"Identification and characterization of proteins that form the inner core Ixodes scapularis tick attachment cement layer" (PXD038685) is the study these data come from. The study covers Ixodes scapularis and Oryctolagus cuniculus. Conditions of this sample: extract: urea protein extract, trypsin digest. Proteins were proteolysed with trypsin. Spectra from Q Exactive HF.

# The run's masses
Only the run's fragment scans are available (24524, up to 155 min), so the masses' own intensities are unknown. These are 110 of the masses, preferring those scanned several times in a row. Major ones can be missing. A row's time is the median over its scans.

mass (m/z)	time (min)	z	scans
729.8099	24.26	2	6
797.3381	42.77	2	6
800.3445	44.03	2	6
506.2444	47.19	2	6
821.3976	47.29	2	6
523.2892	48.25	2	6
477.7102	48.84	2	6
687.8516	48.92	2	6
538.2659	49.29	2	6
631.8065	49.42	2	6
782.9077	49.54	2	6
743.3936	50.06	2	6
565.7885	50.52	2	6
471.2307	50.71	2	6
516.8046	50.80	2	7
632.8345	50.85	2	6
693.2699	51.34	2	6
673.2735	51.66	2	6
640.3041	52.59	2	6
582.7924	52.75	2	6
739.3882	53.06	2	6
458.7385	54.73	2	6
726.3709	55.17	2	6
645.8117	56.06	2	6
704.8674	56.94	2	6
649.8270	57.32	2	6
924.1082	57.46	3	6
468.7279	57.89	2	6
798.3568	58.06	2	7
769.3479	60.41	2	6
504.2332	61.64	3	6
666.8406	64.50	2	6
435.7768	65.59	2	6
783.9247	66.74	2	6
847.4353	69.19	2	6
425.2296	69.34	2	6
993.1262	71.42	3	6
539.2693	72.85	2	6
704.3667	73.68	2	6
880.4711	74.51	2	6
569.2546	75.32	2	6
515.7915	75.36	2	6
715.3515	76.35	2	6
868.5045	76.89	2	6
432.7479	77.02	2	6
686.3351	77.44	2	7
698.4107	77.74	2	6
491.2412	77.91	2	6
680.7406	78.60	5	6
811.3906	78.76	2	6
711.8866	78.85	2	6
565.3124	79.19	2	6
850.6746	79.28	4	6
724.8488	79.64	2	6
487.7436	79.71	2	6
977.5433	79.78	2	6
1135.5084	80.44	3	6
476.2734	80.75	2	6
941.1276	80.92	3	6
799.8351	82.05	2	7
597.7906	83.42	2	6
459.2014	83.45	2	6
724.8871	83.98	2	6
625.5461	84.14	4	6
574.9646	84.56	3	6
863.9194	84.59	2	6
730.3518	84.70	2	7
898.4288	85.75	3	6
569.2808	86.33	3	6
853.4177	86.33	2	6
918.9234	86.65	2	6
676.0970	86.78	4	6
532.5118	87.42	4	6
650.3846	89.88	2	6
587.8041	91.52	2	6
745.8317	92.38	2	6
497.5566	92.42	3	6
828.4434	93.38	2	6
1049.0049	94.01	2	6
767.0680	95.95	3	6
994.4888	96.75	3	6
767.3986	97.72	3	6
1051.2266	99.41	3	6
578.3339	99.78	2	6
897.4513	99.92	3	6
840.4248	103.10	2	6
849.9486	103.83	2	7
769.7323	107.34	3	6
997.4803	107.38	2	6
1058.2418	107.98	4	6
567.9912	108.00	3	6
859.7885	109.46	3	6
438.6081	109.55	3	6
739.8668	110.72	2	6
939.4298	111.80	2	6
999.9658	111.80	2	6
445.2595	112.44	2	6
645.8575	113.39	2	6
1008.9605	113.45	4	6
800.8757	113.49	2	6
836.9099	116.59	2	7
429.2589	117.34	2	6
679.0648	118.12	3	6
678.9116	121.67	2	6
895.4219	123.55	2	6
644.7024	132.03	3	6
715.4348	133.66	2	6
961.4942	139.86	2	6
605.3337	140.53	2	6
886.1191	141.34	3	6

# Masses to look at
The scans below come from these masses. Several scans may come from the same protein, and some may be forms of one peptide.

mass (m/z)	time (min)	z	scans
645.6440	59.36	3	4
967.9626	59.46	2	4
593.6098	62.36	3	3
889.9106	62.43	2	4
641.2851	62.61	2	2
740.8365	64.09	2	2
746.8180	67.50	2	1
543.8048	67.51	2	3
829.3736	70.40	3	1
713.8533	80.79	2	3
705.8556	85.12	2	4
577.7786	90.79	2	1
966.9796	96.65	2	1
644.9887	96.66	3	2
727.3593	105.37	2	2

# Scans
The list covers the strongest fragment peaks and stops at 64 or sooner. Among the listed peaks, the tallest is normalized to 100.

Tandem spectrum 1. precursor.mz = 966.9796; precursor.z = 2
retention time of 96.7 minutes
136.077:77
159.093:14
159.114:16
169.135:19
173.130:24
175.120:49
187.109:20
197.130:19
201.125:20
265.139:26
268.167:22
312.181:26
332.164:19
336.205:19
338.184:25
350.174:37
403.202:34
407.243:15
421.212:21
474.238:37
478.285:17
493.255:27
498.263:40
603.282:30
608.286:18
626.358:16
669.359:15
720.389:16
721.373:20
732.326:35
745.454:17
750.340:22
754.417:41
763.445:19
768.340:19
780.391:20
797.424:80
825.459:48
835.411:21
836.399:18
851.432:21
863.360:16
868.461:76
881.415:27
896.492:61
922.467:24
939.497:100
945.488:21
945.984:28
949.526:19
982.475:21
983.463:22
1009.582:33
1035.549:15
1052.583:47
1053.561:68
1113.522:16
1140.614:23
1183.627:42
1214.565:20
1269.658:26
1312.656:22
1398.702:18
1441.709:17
Peak identities: 136.077 is Y immonium, 159.093 is W immonium, 159.114 is a2, 175.120 is y1, 187.109 is b2, 312.181 is y2, 332.164 is b3-H2O, 350.174 is b3, 403.202 is b4-H2O, 421.212 is b4, 474.238 is b5-H2O, 498.263 is y3, 603.282 is b6-H2O, 669.359 is y4, 732.326 is b7-H2O, 750.340 is b7, 780.391 is y6-NH3, 797.424 is y6, 851.432 is y7-NH3, 863.360 is b8-H2O, 868.461 is y7, 922.467 is y8-NH3, 939.497 is y8, 1035.549 is y9-NH3, 1052.583 is y9, 1183.627 is y10, 1312.656 is y11, 1441.709 is y12
Best candidate: SVYAAEEMLAAGAK(+43.01)WHR
Chance of being right: 90%

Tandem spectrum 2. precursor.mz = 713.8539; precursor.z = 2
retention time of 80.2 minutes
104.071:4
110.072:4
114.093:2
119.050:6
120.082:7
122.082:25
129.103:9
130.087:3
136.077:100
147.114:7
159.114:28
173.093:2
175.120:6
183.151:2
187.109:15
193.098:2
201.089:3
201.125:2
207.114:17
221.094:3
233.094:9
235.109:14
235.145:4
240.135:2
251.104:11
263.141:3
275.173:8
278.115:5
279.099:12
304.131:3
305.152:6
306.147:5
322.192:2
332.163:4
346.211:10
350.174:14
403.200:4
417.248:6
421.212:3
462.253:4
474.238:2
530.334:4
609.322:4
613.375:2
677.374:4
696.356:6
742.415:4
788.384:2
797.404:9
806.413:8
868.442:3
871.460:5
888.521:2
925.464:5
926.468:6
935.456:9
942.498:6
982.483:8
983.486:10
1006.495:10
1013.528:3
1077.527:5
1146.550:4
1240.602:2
Compared with scan 1, the neutral mass is about 506.25 Da lighter. Shared peaks include that scan's b2, b3 and b4. Moved by the same mass: that scan's y10 to 677.374 (y7 here), y11 to 806.413 (y8 here), y12 to 935.456 (y9 here).
Peak identities: 129.103 is y1-H2O, 130.087 is y1-NH3, 136.077 is Y immonium, 147.114 is y1, 159.114 is a2, 173.093 is int AE-CO, 187.109 is b2, 201.089 is int AE, 201.125 is y2-NH3, 207.114 is int YA-CO, 235.109 is int YA, 235.145 is int VY-CO, 263.141 is int VY, 275.173 is y3, 306.147 is int YAA, 332.163 is b3-H2O, 346.211 is y4, 350.174 is b3, 403.200 is b4-H2O, 417.248 is y5, 421.212 is b4, 474.238 is b5-H2O, 530.334 is y6, 613.375 is y7-CH4SO, 677.374 is y7, 742.415 is y8-CH4SO, 806.413 is y8, 871.460 is y9-CH4SO, 935.456 is y9, 942.498 is y10-CH4SO, 1006.495 is y10, 1013.528 is y11-CH4SO, 1077.527 is y11, 1240.602 is y12
Best candidate: SVYAAEEM(+15.99)LAAGAK
Chance of being right: 99%
Likely interfering peptide: YDYGGATSFGMVR, 2+, precursor 712.32. Ions: 175.120 is y1, 279.099 is b2, 462.253 is y4, 609.322 is y5, 696.356 is y6, 797.404 is y7, 868.442 is y8, 925.464 is y9, 982.483 is y10

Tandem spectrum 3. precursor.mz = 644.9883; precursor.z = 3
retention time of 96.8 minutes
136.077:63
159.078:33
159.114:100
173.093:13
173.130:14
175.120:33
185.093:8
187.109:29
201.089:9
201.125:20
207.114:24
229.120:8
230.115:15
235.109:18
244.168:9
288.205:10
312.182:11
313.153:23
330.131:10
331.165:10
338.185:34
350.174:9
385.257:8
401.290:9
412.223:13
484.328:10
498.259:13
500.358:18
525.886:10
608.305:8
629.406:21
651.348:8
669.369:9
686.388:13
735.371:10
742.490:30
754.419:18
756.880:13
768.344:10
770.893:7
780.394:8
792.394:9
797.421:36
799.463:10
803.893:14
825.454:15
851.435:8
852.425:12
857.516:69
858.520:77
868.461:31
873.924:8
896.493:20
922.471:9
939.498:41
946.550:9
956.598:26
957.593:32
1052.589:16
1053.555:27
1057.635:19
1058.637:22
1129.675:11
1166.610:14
The same neutral mass as scan 1, in a different charge state and at about the same time. Recurring here: scan 1's y1, y2, y3, y4, y6, y7, y8 and y9.
Peak identities: 136.077 is Y immonium, 159.114 is a2, 175.120 is y1, 187.109 is b2, 312.182 is y2, 330.131 is int AEE, 350.174 is b3, 498.259 is y3, 651.348 is y4-H2O, 669.369 is y4, 756.880 is y13++, 780.394 is y6-NH3, 792.394 is y14++, 797.421 is y6, 851.435 is y7-NH3, 868.461 is y7, 873.924 is y15++, 922.471 is y8-NH3, 939.498 is y8, 1052.589 is y9, 1166.610 is y10-NH3
Best candidate: SVYAAEEMLAAGAK(+43.01)WHR
Chance of being right: 90%

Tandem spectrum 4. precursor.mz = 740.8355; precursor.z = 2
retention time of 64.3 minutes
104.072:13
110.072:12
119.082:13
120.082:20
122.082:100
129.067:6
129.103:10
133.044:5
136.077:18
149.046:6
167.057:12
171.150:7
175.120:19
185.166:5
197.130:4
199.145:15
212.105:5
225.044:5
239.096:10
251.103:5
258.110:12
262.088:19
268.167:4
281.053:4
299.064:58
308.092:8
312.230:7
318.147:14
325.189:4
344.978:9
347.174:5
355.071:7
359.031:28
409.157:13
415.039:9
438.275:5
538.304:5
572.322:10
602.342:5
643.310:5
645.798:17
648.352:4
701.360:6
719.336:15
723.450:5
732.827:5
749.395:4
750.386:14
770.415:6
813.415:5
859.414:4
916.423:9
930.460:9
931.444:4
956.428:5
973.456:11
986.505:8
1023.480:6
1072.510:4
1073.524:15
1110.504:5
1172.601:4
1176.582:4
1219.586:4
Peak identities: 110.072 is H immonium, 120.082 is F immonium, 133.044 is C(cam) immonium, 175.120 is y1, 262.088 is b2, 409.157 is b3, 643.310 is y4, 813.415 is y6, 956.428 is y7-NH3, 973.456 is y7, 1072.510 is y8, 1219.586 is y9
Best candidate: TC(+57.02)FVC(+57.02)GLC(+57.02)HK(+43.01)R
Chance of being right: 90%

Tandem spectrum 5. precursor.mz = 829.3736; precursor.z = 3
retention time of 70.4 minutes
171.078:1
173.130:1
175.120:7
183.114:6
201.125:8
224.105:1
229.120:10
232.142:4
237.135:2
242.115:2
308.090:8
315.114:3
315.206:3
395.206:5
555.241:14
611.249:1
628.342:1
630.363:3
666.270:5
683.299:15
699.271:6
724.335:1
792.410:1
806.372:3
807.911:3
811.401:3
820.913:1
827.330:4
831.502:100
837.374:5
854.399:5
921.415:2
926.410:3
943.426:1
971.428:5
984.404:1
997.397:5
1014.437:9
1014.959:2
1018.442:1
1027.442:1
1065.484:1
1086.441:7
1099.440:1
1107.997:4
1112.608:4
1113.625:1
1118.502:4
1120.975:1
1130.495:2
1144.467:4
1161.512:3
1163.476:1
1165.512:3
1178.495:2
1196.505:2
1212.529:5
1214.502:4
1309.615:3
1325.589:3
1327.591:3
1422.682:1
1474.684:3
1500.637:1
Peak identities: -
Best candidate: no peptide assigned

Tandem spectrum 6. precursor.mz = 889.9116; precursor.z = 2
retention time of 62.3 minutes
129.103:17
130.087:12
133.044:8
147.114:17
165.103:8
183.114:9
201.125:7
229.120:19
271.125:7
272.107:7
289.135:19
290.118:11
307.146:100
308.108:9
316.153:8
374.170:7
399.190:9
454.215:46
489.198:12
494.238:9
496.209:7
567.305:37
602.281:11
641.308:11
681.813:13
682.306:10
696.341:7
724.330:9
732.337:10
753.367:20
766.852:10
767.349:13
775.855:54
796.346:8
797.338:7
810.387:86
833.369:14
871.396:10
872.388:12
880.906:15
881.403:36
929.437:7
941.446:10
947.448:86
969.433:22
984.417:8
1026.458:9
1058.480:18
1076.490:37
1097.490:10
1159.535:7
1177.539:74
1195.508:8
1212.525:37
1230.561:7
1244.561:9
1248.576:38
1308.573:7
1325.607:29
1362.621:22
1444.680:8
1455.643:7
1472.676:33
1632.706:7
Peak identities: 129.103 is y1-H2O, 130.087 is y1-NH3, 133.044 is C(cam) immonium, 147.114 is y1, 201.125 is a2, 229.120 is b2, 289.135 is y2-H2O, 290.118 is y2-NH3, 307.146 is y2, 308.108 is int FC(+57.02), 316.153 is b3, 374.170 is int STNA, 399.190 is b4-H2O, 454.215 is y3, 567.305 is y4, 602.281 is b6, 681.813 is y12++, 696.341 is y5, 732.337 is y13++, 753.367 is y6, 766.852 is y14-H2O++, 767.349 is y14-H2O++ 13C, 775.855 is y14++, 810.387 is y7, 833.369 is y15++, 880.906 is precursor-H2O++, 881.403 is precursor-NH3++, 929.437 is y8-H2O, 947.448 is y8, 969.433 is b9, 1026.458 is b10, 1058.480 is y9-H2O, 1076.490 is y9, 1159.535 is y10-H2O, 1177.539 is y10, 1212.525 is b12, 1230.561 is y11-H2O, 1248.576 is y11, 1308.573 is b13-NH3, 1325.607 is b13, 1362.621 is y12, 1444.680 is a14, 1455.643 is b14-NH3, 1472.676 is b14, 1632.706 is b15
Best candidate: LDSTNATEHGGELFC(+57.02)K
Chance of being right: 99%

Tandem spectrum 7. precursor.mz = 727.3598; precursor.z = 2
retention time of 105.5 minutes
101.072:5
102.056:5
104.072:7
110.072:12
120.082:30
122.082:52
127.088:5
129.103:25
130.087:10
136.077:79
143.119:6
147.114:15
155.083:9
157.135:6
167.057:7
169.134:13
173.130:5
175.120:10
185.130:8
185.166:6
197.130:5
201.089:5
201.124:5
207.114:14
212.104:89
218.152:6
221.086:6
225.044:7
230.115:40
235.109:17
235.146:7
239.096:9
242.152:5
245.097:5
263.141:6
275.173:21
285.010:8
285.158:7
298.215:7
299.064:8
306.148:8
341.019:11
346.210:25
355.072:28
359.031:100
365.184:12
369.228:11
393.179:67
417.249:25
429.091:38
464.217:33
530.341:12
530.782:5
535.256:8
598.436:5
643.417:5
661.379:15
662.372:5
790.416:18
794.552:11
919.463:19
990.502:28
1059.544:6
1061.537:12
Compared with scan 2, this peptide measures about 27.01 Da heavier. Recurring here: scan 2's y1, y3, y4 and y5.
Peak identities: 102.056 is E immonium, 129.103 is y1-H2O, 130.087 is y1-NH3, 136.077 is Y immonium, 147.114 is y1, 157.135 is int LA-CO, 185.130 is int LA, 201.089 is int AE, 201.124 is y2-NH3, 207.114 is int YA-CO, 212.104 is b2-H2O, 218.152 is y2, 230.115 is b2, 235.109 is int YA, 235.146 is int VY-CO, 263.141 is int VY, 275.173 is y3, 306.148 is int YAA, 346.210 is y4, 365.184 is a3, 393.179 is b3, 417.249 is y5, 464.217 is b4, 535.256 is b5, 661.379 is y7, 790.416 is y8, 919.463 is y9, 990.502 is y10, 1061.537 is y11
Best candidate: (+43.01)-SVYAAEEMLAAGAK
Chance of being right: 90%

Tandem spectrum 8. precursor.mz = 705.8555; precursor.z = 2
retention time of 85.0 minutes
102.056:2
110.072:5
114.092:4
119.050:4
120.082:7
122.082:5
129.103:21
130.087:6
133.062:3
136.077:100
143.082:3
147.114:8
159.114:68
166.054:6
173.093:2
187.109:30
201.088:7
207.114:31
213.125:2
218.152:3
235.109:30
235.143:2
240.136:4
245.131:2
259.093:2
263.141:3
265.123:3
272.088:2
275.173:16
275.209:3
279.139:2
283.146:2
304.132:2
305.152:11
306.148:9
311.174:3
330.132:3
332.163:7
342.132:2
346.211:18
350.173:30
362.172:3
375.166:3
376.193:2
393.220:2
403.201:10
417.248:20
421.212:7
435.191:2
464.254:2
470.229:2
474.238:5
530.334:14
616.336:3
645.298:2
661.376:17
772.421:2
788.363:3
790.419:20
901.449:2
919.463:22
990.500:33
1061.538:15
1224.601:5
Compared with scan 2, this peptide measures about 16.00 Da lighter. Recurring here: that scan's b2, b3, b4, y1, y3, y4, y5 and y6. Shifted by that mass: scan 2's y7 to 661.376, y8 to 790.419, y9 to 919.463, y10 to 990.500, y11 to 1061.538.
Peak identities: 102.056 is E immonium, 129.103 is y1-H2O, 130.087 is y1-NH3, 136.077 is Y immonium, 143.082 is int AA, 147.114 is y1, 159.114 is a2, 173.093 is int AE-CO, 187.109 is b2, 201.088 is int AE, 207.114 is int YA-CO, 218.152 is y2, 235.109 is int YA, 245.131 is int ML, 259.093 is int EE, 263.141 is int VY, 275.173 is y3, 306.148 is int YAA, 330.132 is int AEE, 332.163 is b3-H2O, 346.211 is y4, 350.173 is b3, 403.201 is b4-H2O, 417.248 is y5, 421.212 is b4, 435.191 is int YAAE, 474.238 is b5-H2O, 530.334 is y6, 661.376 is y7, 790.419 is y8, 901.449 is y9-H2O, 919.463 is y9, 990.500 is y10, 1061.538 is y11, 1224.601 is y12
Best candidate: SVYAAEEMLAAGAK
Chance of being right: 99%

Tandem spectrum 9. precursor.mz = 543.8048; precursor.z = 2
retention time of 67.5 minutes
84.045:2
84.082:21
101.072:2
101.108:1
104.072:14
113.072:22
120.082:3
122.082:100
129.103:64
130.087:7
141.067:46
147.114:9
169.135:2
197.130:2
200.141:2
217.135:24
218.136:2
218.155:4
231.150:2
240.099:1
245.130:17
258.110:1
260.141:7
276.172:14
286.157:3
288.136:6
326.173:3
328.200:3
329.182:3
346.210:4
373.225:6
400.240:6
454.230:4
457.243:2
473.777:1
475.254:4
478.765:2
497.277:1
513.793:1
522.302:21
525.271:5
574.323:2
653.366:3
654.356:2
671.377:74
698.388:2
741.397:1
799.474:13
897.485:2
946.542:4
Peak identities: 84.045 is E-H2O immonium, 84.082 is K-NH3 immonium, 101.072 is Q immonium, 101.108 is K immonium, 113.072 is a1, 120.082 is F immonium, 129.103 is y1-H2O, 130.087 is y1-NH3, 141.067 is b1, 147.114 is y1, 169.135 is int PV-CO, 197.130 is int PV, 200.141 is y2-H2O, 240.099 is int EQ-H2O, 258.110 is int EQ, 260.141 is a2, 276.172 is int FK, 288.136 is b2, 326.173 is int PVE, 328.200 is y3-H2O, 329.182 is y3-NH3, 346.210 is y3, 373.225 is int FKP, 400.240 is y7++, 454.230 is int PVEQ, 457.243 is y4-H2O, 473.777 is y8++, 475.254 is y4, 525.271 is int PVEQA, 574.323 is y5, 653.366 is y6-H2O, 654.356 is y6-NH3, 671.377 is y6, 741.397 is b6, 799.474 is y7, 946.542 is y8
Best candidate: (+43.01)-PFKPVEQAK
Chance of being right: 90%

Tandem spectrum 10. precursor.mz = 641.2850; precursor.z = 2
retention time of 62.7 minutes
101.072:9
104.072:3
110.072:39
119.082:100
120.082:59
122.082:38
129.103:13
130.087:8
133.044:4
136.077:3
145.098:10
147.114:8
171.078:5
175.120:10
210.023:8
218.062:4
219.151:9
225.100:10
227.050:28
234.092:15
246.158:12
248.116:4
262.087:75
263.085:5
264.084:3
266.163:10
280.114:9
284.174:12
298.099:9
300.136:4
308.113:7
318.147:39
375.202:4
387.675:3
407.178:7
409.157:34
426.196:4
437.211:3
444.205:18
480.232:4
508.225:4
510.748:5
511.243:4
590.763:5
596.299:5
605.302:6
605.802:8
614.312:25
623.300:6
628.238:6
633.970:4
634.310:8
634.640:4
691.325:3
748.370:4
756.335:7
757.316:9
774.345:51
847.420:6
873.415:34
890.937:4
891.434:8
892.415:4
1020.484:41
Relative to scan 4, this peptide measures about 199.10 Da lighter. Shared peaks include that scan's b2 and b3. Shifted by that mass: that scan's y4 to 444.205 (y3 here), y6 to 614.312 (y5 here), y7 to 774.345 (y6 here), y8 to 873.415 (y7 here), y9 to 1020.484 (y8 here).
Peak identities: 110.072 is H immonium, 120.082 is F immonium, 129.103 is y1-H2O, 130.087 is y1-NH3, 133.044 is C(cam) immonium, 147.114 is y1, 218.062 is int C(+57.02)G, 234.092 is a2, 262.087 is b2, 266.163 is y2-H2O, 284.174 is y2, 298.099 is int C(+57.02)H, 387.675 is y6++, 407.178 is int C(+57.02)FV, 409.157 is b3, 426.196 is y3-H2O, 437.211 is y7++, 444.205 is y3, 480.232 is a4, 508.225 is b4, 510.748 is y8++, 590.763 is y9++, 614.312 is y5, 757.316 is y6-NH3, 774.345 is y6, 873.415 is y7, 1020.484 is y8
Best candidate: TC(+57.02)FVC(+57.02)GLC(+57.02)HK
Chance of being right: 99%

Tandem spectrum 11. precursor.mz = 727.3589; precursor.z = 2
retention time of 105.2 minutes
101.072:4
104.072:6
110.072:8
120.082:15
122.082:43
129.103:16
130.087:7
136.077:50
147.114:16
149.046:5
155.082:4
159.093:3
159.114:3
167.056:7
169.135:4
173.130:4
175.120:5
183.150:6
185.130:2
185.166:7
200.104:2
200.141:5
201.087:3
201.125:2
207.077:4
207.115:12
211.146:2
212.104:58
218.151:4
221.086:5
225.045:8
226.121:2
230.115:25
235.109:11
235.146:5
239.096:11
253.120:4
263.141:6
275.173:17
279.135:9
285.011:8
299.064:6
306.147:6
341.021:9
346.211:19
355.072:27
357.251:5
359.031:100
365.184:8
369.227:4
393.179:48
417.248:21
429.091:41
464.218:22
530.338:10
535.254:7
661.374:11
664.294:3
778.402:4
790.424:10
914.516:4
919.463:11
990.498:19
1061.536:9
Same precursor as scan 7 and at about the same time. Shared peaks include that scan's y3, y4, y5, y7, y8, y9, y10 and y11.
Peak identities: 129.103 is y1-H2O, 130.087 is y1-NH3, 136.077 is Y immonium, 147.114 is y1, 185.130 is int LA, 200.104 is int AAG, 200.141 is y2-H2O, 201.087 is int AE, 201.125 is y2-NH3, 207.115 is int YA-CO, 212.104 is b2-H2O, 218.151 is y2, 230.115 is b2, 235.109 is int YA, 235.146 is int VY-CO, 263.141 is int VY, 275.173 is y3, 306.147 is int YAA, 346.211 is y4, 365.184 is a3, 393.179 is b3, 417.248 is y5, 464.218 is b4, 530.338 is y6, 535.254 is b5, 661.374 is y7, 664.294 is b6, 790.424 is y8, 919.463 is y9, 990.498 is y10, 1061.536 is y11
Best candidate: (+43.01)-SVYAAEEMLAAGAK
Chance of being right: 90%

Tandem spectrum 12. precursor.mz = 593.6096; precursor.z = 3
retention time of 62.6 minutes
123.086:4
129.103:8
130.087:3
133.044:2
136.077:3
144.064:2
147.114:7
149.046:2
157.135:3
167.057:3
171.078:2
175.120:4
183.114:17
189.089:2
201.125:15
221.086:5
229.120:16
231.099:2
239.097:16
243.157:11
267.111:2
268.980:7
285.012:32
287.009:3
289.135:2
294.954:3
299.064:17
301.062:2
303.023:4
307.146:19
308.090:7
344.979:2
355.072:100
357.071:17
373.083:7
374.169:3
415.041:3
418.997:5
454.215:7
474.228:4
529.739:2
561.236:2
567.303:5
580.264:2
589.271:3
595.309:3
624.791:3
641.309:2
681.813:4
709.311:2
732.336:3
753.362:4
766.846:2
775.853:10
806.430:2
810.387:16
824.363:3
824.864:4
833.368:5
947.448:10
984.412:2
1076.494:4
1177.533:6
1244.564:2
The same neutral mass as scan 6, at another charge and at about the same time. Shared peaks include that scan's y7, y8, y9, y10, y12++, y13++, y14++ and y15++.
Peak identities: 129.103 is y1-H2O, 130.087 is y1-NH3, 133.044 is C(cam) immonium, 147.114 is y1, 201.125 is a2, 229.120 is b2, 289.135 is y2-H2O, 307.146 is y2, 374.169 is int STNA, 454.215 is y3, 474.228 is y8++, 529.739 is y9-H2O++, 567.303 is y4, 580.264 is y10-H2O++, 589.271 is y10++, 624.791 is y11++, 681.813 is y12++, 732.336 is y13++, 753.362 is y6, 766.846 is y14-H2O++, 775.853 is y14++, 810.387 is y7, 824.363 is y15-H2O++, 824.864 is y15-H2O++ 13C, 833.368 is y15++, 947.448 is y8, 1076.494 is y9, 1177.533 is y10
Best candidate: LDSTNATEHGGELFC(+57.02)K
Chance of being right: 99%

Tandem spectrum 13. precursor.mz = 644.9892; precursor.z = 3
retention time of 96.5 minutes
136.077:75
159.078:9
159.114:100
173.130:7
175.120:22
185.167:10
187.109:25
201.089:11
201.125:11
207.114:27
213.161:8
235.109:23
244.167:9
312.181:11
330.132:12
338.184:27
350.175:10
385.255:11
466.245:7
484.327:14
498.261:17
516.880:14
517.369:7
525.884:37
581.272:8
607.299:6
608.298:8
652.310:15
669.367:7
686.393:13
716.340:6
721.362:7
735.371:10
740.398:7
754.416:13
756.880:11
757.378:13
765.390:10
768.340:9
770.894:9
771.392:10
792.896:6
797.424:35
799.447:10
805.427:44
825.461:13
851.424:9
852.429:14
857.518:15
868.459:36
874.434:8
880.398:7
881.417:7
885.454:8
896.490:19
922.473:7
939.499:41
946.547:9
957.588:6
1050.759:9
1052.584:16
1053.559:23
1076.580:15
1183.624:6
The same neutral mass as scan 1, at another charge and at about the same time. Shared peaks include scan 1's y2, y3, y4, y6, y7, y8, y9 and y10.
Peak identities: 136.077 is Y immonium, 159.114 is a2, 175.120 is y1, 187.109 is b2, 201.089 is int AE, 207.114 is int YA-CO, 235.109 is int YA, 312.181 is y2, 330.132 is int AEE, 350.175 is b3, 498.261 is y3, 669.367 is y4, 721.362 is y12++, 740.398 is y5, 756.880 is y13++, 757.378 is y13++ 13C, 797.424 is y6, 868.459 is y7, 922.473 is y8-NH3, 939.499 is y8, 1052.584 is y9, 1183.624 is y10
Best candidate: SVYAAEEMLAAGAK(+43.01)WHR
Chance of being right: 90%

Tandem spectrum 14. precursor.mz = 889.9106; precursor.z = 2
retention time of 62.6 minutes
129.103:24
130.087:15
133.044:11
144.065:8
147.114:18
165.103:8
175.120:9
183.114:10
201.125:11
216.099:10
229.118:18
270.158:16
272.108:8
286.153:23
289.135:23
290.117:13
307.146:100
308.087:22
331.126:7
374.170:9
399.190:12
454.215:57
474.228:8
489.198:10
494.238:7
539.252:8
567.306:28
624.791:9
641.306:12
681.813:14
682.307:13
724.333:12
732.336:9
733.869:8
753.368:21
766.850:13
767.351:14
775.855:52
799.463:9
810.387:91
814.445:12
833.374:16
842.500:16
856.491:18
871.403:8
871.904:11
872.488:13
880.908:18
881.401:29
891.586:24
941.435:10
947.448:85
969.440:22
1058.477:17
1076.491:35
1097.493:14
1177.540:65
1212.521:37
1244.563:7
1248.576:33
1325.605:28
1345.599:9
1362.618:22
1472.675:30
Same neutral mass as scan 12, at another charge and at about the same time. Recurring here: that scan's y8++, y9, y10, y11++, y12++, y13++, y14++ and y15++.
Peak identities: 129.103 is y1-H2O, 130.087 is y1-NH3, 133.044 is C(cam) immonium, 147.114 is y1, 201.125 is a2, 216.099 is int TN, 229.118 is b2, 289.135 is y2-H2O, 290.117 is y2-NH3, 307.146 is y2, 374.170 is int STNA, 399.190 is b4-H2O, 454.215 is y3, 474.228 is y8++, 624.791 is y11++, 681.813 is y12++, 732.336 is y13++, 753.368 is y6, 766.850 is y14-H2O++, 767.351 is y14-H2O++ 13C, 775.855 is y14++, 810.387 is y7, 833.374 is y15++, 880.908 is precursor-H2O++, 881.401 is precursor-NH3++, 941.435 is a9, 947.448 is y8, 969.440 is b9, 1058.477 is y9-H2O, 1076.491 is y9, 1177.540 is y10, 1212.521 is b12, 1248.576 is y11, 1325.605 is b13, 1345.599 is y12-NH3, 1362.618 is y12, 1472.675 is b14
Best candidate: LDSTNATEHGGELFC(+57.02)K
Chance of being right: 99%

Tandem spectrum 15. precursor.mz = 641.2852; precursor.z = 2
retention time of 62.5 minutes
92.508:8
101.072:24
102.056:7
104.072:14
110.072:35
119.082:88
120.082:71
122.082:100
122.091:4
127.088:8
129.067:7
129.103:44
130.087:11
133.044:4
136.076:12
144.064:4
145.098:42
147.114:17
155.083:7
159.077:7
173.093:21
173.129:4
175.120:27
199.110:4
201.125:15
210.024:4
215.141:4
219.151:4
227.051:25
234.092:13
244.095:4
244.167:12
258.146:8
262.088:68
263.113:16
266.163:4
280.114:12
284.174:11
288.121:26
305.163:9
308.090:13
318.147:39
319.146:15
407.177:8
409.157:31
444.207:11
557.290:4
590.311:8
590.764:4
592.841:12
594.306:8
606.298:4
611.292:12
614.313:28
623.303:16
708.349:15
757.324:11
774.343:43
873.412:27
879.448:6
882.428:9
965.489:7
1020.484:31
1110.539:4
The same precursor as scan 10 and at about the same time. The peaks in common include scan 10's y1, y2, y3, y5, y6, y7, y8 and y9++.
Peak identities: 110.072 is H immonium, 120.082 is F immonium, 129.103 is y1-H2O, 130.087 is y1-NH3, 133.044 is C(cam) immonium, 147.114 is y1, 234.092 is a2, 262.088 is b2, 266.163 is y2-H2O, 284.174 is y2, 407.177 is int C(+57.02)FV, 409.157 is b3, 444.207 is y3, 557.290 is y4, 590.764 is y9++, 614.313 is y5, 757.324 is y6-NH3, 774.343 is y6, 873.412 is y7, 1020.484 is y8
Best candidate: TC(+57.02)FVC(+57.02)GLC(+57.02)HK
Chance of being right: 99%

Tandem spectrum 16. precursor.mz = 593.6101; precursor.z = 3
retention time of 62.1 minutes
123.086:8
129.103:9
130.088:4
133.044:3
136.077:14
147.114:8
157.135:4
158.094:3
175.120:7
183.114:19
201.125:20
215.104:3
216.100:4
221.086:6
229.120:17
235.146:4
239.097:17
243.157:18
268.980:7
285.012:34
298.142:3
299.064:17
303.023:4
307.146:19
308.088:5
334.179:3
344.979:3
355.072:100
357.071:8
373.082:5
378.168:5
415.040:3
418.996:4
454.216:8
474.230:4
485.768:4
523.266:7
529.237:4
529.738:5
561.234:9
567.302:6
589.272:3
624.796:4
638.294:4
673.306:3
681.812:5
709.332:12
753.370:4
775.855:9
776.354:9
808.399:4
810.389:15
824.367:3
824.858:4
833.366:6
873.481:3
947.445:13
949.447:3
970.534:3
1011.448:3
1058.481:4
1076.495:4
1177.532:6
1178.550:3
The same neutral mass as scan 6, at another charge and at about the same time. Recurring here: scan 6's y6, y7, y8, y9, y10, y12++, y14++ and y15++.
Peak identities: 129.103 is y1-H2O, 130.088 is y1-NH3, 133.044 is C(cam) immonium, 147.114 is y1, 201.125 is a2, 229.120 is b2, 298.142 is b3-H2O, 307.146 is y2, 454.216 is y3, 474.230 is y8++, 529.738 is y9-H2O++, 567.302 is y4, 589.272 is y10++, 624.796 is y11++, 673.306 is y12-NH3++, 681.812 is y12++, 753.370 is y6, 775.855 is y14++, 776.354 is y14++ 13C, 810.389 is y7, 824.367 is y15-H2O++, 824.858 is y15-NH3++, 833.366 is y15++, 947.445 is y8, 1058.481 is y9-H2O, 1076.495 is y9, 1177.532 is y10
Best candidate: LDSTNATEHGGELFC(+57.02)K
Chance of being right: 99%
Likely interfering peptide: VDYVADAGGYR, 2+, precursor 593.28. Ions: 175.120 is y1, 215.104 is b2, 378.168 is b3, 523.266 is y5, 638.294 is y6, 709.332 is y7, 808.399 is y8, 1011.448 is b10

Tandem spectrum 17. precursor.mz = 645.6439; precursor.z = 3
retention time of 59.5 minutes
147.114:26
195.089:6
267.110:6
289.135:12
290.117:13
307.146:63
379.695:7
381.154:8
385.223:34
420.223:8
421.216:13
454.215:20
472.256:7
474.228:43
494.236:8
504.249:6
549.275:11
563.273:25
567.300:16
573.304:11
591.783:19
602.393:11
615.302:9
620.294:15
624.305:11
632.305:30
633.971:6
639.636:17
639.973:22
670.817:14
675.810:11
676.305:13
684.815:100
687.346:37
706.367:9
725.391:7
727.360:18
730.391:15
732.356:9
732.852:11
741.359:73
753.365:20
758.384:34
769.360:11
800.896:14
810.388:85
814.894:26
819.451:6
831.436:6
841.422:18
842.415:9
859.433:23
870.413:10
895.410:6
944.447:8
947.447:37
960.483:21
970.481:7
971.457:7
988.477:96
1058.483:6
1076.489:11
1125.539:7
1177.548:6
Against scan 6, the neutral mass is about 156.10 Da heavier. The peaks in common include scan 6's y2, y3, y4, y6, y7, y8, y9 and y10. Moved by the same mass: that scan's b2 to 385.223 (b3 here), b3 to 472.256 (b4 here), b6 to 758.384 (b7 here), b9 to 1125.539 (b10 here).
Peak identities: 147.114 is y1, 195.089 is int HG, 267.110 is int EH, 289.135 is y2-H2O, 290.117 is y2-NH3, 307.146 is y2, 379.695 is b7++, 381.154 is int EHGG, 385.223 is b3, 421.216 is b8-H2O++, 454.215 is y3, 472.256 is b4, 474.228 is y8++, 563.273 is b10++, 567.300 is y4, 573.304 is b5, 591.783 is b11++, 620.294 is b12++, 639.636 is precursor-H2O+++, 639.973 is precursor-NH3+++, 675.810 is b13-H2O++, 676.305 is b13-NH3++, 684.815 is b13++, 687.346 is b6, 730.391 is a7, 732.356 is b14-H2O++, 732.852 is b14-NH3++, 741.359 is b14++, 753.365 is y6, 758.384 is b7, 810.388 is y7, 814.894 is b15++, 831.436 is a8, 841.422 is b8-H2O, 842.415 is b8-NH3, 859.433 is b8, 947.447 is y8, 960.483 is a9, 971.457 is b9-NH3, 988.477 is b9, 1058.483 is y9-H2O, 1076.489 is y9, 1125.539 is b10, 1177.548 is y10
Best candidate: RLDSTNATEHGGELFC(+57.02)K
Chance of being right: 99%

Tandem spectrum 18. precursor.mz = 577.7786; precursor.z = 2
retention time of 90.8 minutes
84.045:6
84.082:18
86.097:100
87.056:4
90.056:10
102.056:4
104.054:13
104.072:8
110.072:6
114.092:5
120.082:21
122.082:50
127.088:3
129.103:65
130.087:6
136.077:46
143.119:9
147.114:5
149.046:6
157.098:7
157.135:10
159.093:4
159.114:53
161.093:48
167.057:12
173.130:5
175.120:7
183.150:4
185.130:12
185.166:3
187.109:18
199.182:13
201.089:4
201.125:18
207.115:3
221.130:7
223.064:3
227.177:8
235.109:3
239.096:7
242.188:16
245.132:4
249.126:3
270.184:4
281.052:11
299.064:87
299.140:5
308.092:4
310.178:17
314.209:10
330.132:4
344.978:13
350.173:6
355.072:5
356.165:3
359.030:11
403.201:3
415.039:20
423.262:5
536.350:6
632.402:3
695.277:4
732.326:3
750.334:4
Peak identities: 84.045 is E-H2O immonium, 86.097 is L/I immonium, 90.056 is y1, 102.056 is E immonium, 104.054 is M immonium, 136.077 is Y immonium, 159.114 is a2, 161.093 is y2, 187.109 is b2, 330.132 is int AEE, 350.173 is b3, 403.201 is b4-H2O, 732.326 is b7-H2O, 750.334 is b7
Best candidate: SVYAAEEMLAA
Chance of being right: 45%
Other candidates: another sequence or form - 55%

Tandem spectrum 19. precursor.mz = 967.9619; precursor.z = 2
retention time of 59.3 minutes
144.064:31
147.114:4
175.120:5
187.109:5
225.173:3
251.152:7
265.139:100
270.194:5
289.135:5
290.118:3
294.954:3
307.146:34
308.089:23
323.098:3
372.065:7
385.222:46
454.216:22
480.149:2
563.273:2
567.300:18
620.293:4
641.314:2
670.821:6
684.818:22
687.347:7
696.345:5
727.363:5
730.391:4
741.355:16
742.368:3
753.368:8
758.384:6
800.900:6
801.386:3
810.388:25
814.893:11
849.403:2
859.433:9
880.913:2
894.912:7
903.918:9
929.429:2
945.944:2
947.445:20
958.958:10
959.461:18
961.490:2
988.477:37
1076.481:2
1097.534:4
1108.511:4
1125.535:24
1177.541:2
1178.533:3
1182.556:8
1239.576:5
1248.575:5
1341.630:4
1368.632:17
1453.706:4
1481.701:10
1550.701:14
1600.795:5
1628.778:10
Same neutral mass as scan 17, in a different charge state and at about the same time. Recurring here: scan 17's y2, y3, y4, y6, y7, y8, y9 and y10.
Peak identities: 147.114 is y1, 270.194 is b2, 289.135 is y2-H2O, 290.118 is y2-NH3, 307.146 is y2, 385.222 is b3, 454.216 is y3, 563.273 is b10++, 567.300 is y4, 620.293 is b12++, 684.818 is b13++, 687.347 is b6, 696.345 is y5, 730.391 is a7, 741.355 is b14++, 753.368 is y6, 758.384 is b7, 810.388 is y7, 814.893 is b15++, 859.433 is b8, 880.913 is y16-H2O++, 894.912 is b16++, 929.429 is y8-H2O, 947.445 is y8, 958.958 is precursor-H2O++, 959.461 is precursor-H2O++ 13C, 988.477 is b9, 1076.481 is y9, 1097.534 is a10, 1108.511 is b10-NH3, 1125.535 is b10, 1177.541 is y10, 1182.556 is b11, 1239.576 is b12, 1248.575 is y11, 1368.632 is b13, 1453.706 is a14, 1481.701 is b14, 1550.701 is y14, 1628.778 is b15
Best candidate: RLDSTNATEHGGELFC(+57.02)K
Chance of being right: 99%

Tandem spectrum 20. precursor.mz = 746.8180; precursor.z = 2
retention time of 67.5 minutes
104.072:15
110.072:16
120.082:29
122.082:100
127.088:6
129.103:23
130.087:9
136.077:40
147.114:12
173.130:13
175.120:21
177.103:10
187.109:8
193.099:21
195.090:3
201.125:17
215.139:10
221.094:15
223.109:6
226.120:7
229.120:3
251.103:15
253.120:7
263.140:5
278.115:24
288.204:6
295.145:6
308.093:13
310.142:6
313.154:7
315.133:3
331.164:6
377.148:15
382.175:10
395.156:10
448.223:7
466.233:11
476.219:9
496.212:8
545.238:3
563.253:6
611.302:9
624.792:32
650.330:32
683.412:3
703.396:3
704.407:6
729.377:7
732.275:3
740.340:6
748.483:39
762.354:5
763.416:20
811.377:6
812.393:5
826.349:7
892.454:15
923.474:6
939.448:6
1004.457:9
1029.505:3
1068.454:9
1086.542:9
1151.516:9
Peak identities: 120.082 is F immonium, 129.103 is y1-H2O, 130.087 is y1-NH3, 136.077 is Y immonium, 147.114 is y1, 193.099 is a2, 221.094 is b2, 278.115 is b3, 496.212 is y4, 762.354 is y7-CH4SO, 826.349 is y7, 1004.457 is y11-CH4SO, 1068.454 is y11
Best candidate: GYGFGGGAGC(+57.02)LSM(+15.99)DK
Chance of being right: 90%
Likely interfering peptide: ELPPDQAEYC(+57.02)IR, 2+, precursor 745.86. Ions: 175.120 is y1, 288.204 is y2, 611.302 is y4, 740.340 is y5, 811.377 is y6, 939.448 is y7, 1151.516 is y9

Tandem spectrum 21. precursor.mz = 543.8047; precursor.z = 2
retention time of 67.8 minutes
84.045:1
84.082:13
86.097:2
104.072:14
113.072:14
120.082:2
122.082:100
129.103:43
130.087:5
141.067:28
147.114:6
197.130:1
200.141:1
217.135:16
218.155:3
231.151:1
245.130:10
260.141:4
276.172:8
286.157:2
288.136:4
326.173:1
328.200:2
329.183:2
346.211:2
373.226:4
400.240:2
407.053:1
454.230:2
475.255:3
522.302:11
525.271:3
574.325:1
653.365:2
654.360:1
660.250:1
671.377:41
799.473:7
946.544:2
The same precursor as scan 9 and at about the same time. The peaks in common include scan 9's y1, y3, y4, y5, y6, y7, y7++ and y8.
Peak identities: 84.045 is E-H2O immonium, 84.082 is K-NH3 immonium, 113.072 is a1, 120.082 is F immonium, 129.103 is y1-H2O, 130.087 is y1-NH3, 141.067 is b1, 147.114 is y1, 200.141 is y2-H2O, 218.155 is y2, 260.141 is a2, 288.136 is b2, 326.173 is int PVE, 328.200 is y3-H2O, 329.183 is y3-NH3, 346.211 is y3, 373.226 is int FKP, 400.240 is y7++, 454.230 is int PVEQ, 475.255 is y4, 525.271 is int PVEQA, 574.325 is y5, 653.365 is y6-H2O, 671.377 is y6, 799.473 is y7, 946.544 is y8
Best candidate: (+43.01)-PFKPVEQAK
Chance of being right: 90%

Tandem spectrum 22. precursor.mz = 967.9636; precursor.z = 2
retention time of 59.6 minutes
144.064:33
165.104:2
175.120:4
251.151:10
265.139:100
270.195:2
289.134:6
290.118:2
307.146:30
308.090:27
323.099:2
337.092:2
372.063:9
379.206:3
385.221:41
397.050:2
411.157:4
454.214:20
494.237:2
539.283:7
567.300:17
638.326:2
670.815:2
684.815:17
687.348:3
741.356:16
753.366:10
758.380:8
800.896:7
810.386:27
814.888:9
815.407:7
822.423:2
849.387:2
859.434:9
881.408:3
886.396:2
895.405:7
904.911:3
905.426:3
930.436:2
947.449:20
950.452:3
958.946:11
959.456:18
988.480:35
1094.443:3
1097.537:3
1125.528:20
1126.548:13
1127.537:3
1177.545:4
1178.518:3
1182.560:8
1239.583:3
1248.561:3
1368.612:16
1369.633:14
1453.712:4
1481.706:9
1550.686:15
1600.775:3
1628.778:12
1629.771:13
The same neutral mass as scan 17, at another charge and at about the same time. The peaks in common include that scan's b15++, y2, y3, y4, y6, y7, y8 and y10.
Peak identities: 270.195 is b2, 289.134 is y2-H2O, 290.118 is y2-NH3, 307.146 is y2, 385.221 is b3, 454.214 is y3, 567.300 is y4, 684.815 is b13++, 687.348 is b6, 741.356 is b14++, 753.366 is y6, 758.380 is b7, 810.386 is y7, 814.888 is b15++, 859.434 is b8, 881.408 is y16-NH3++, 886.396 is b16-NH3++, 947.449 is y8, 958.946 is precursor-H2O++, 959.456 is precursor-NH3++, 988.480 is b9, 1097.537 is a10, 1125.528 is b10, 1177.545 is y10, 1182.560 is b11, 1239.583 is b12, 1248.561 is y11, 1368.612 is b13, 1453.712 is a14, 1481.706 is b14, 1550.686 is y14, 1600.775 is a15, 1628.778 is b15, 1629.771 is b15 13C
Best candidate: RLDSTNATEHGGELFC(+57.02)K
Chance of being right: 99%

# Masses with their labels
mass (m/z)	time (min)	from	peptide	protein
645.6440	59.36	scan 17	RLDSTNATEHGGELFC(+57.02)K	Muscle LIM protein isoform A isoform, putative (B7PFU3)
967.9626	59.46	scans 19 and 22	RLDSTNATEHGGELFC(+57.02)K	Muscle LIM protein isoform A isoform, putative (B7PFU3)
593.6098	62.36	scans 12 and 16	LDSTNATEHGGELFC(+57.02)K	Muscle LIM protein isoform A isoform, putative (B7PFU3)
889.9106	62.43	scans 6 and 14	LDSTNATEHGGELFC(+57.02)K	Muscle LIM protein isoform A isoform, putative (B7PFU3)
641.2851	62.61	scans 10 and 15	TC(+57.02)FVC(+57.02)GLC(+57.02)HK	Muscle LIM protein isoform A isoform, putative (B7PFU3)
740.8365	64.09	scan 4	TC(+57.02)FVC(+57.02)GLC(+57.02)HK(+43.01)R	Muscle LIM protein isoform A isoform, putative (B7PFU3)
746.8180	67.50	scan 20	GYGFGGGAGC(+57.02)LSM(+15.99)DK	Muscle LIM protein isoform A isoform, putative (B7PFU3)
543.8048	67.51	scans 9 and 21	(+43.01)-PFKPVEQAK	Muscle LIM protein isoform A isoform, putative (B7PFU3)
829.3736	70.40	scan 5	unknown	-
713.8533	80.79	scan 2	SVYAAEEM(+15.99)LAAGAK	Muscle LIM protein isoform A isoform, putative (B7PFU3)
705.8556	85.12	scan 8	SVYAAEEMLAAGAK	Muscle LIM protein isoform A isoform, putative (B7PFU3)
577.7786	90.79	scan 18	SVYAAEEMLAA (only a guess)	Muscle LIM protein isoform A isoform, putative (B7PFU3), if the peptide is right
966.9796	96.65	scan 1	SVYAAEEMLAAGAK(+43.01)WHR	Muscle LIM protein isoform A isoform, putative (B7PFU3)
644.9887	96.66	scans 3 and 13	SVYAAEEMLAAGAK(+43.01)WHR	Muscle LIM protein isoform A isoform, putative (B7PFU3)
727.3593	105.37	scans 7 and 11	(+43.01)-SVYAAEEMLAAGAK	Muscle LIM protein isoform A isoform, putative (B7PFU3)

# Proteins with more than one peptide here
- Scans 1, 2, 3, 4, 6, 7, 8, 9, 10, 11, 12, 13, 14, 15, 16, 17, 19, 20, 21 and 22: 8 peptides of Muscle LIM protein isoform A isoform, putative (8052043, B7PFU3). These scans cover residues 2-10, 17-60 and 71-85 of its 106 residues. Scan 18 may belong here too.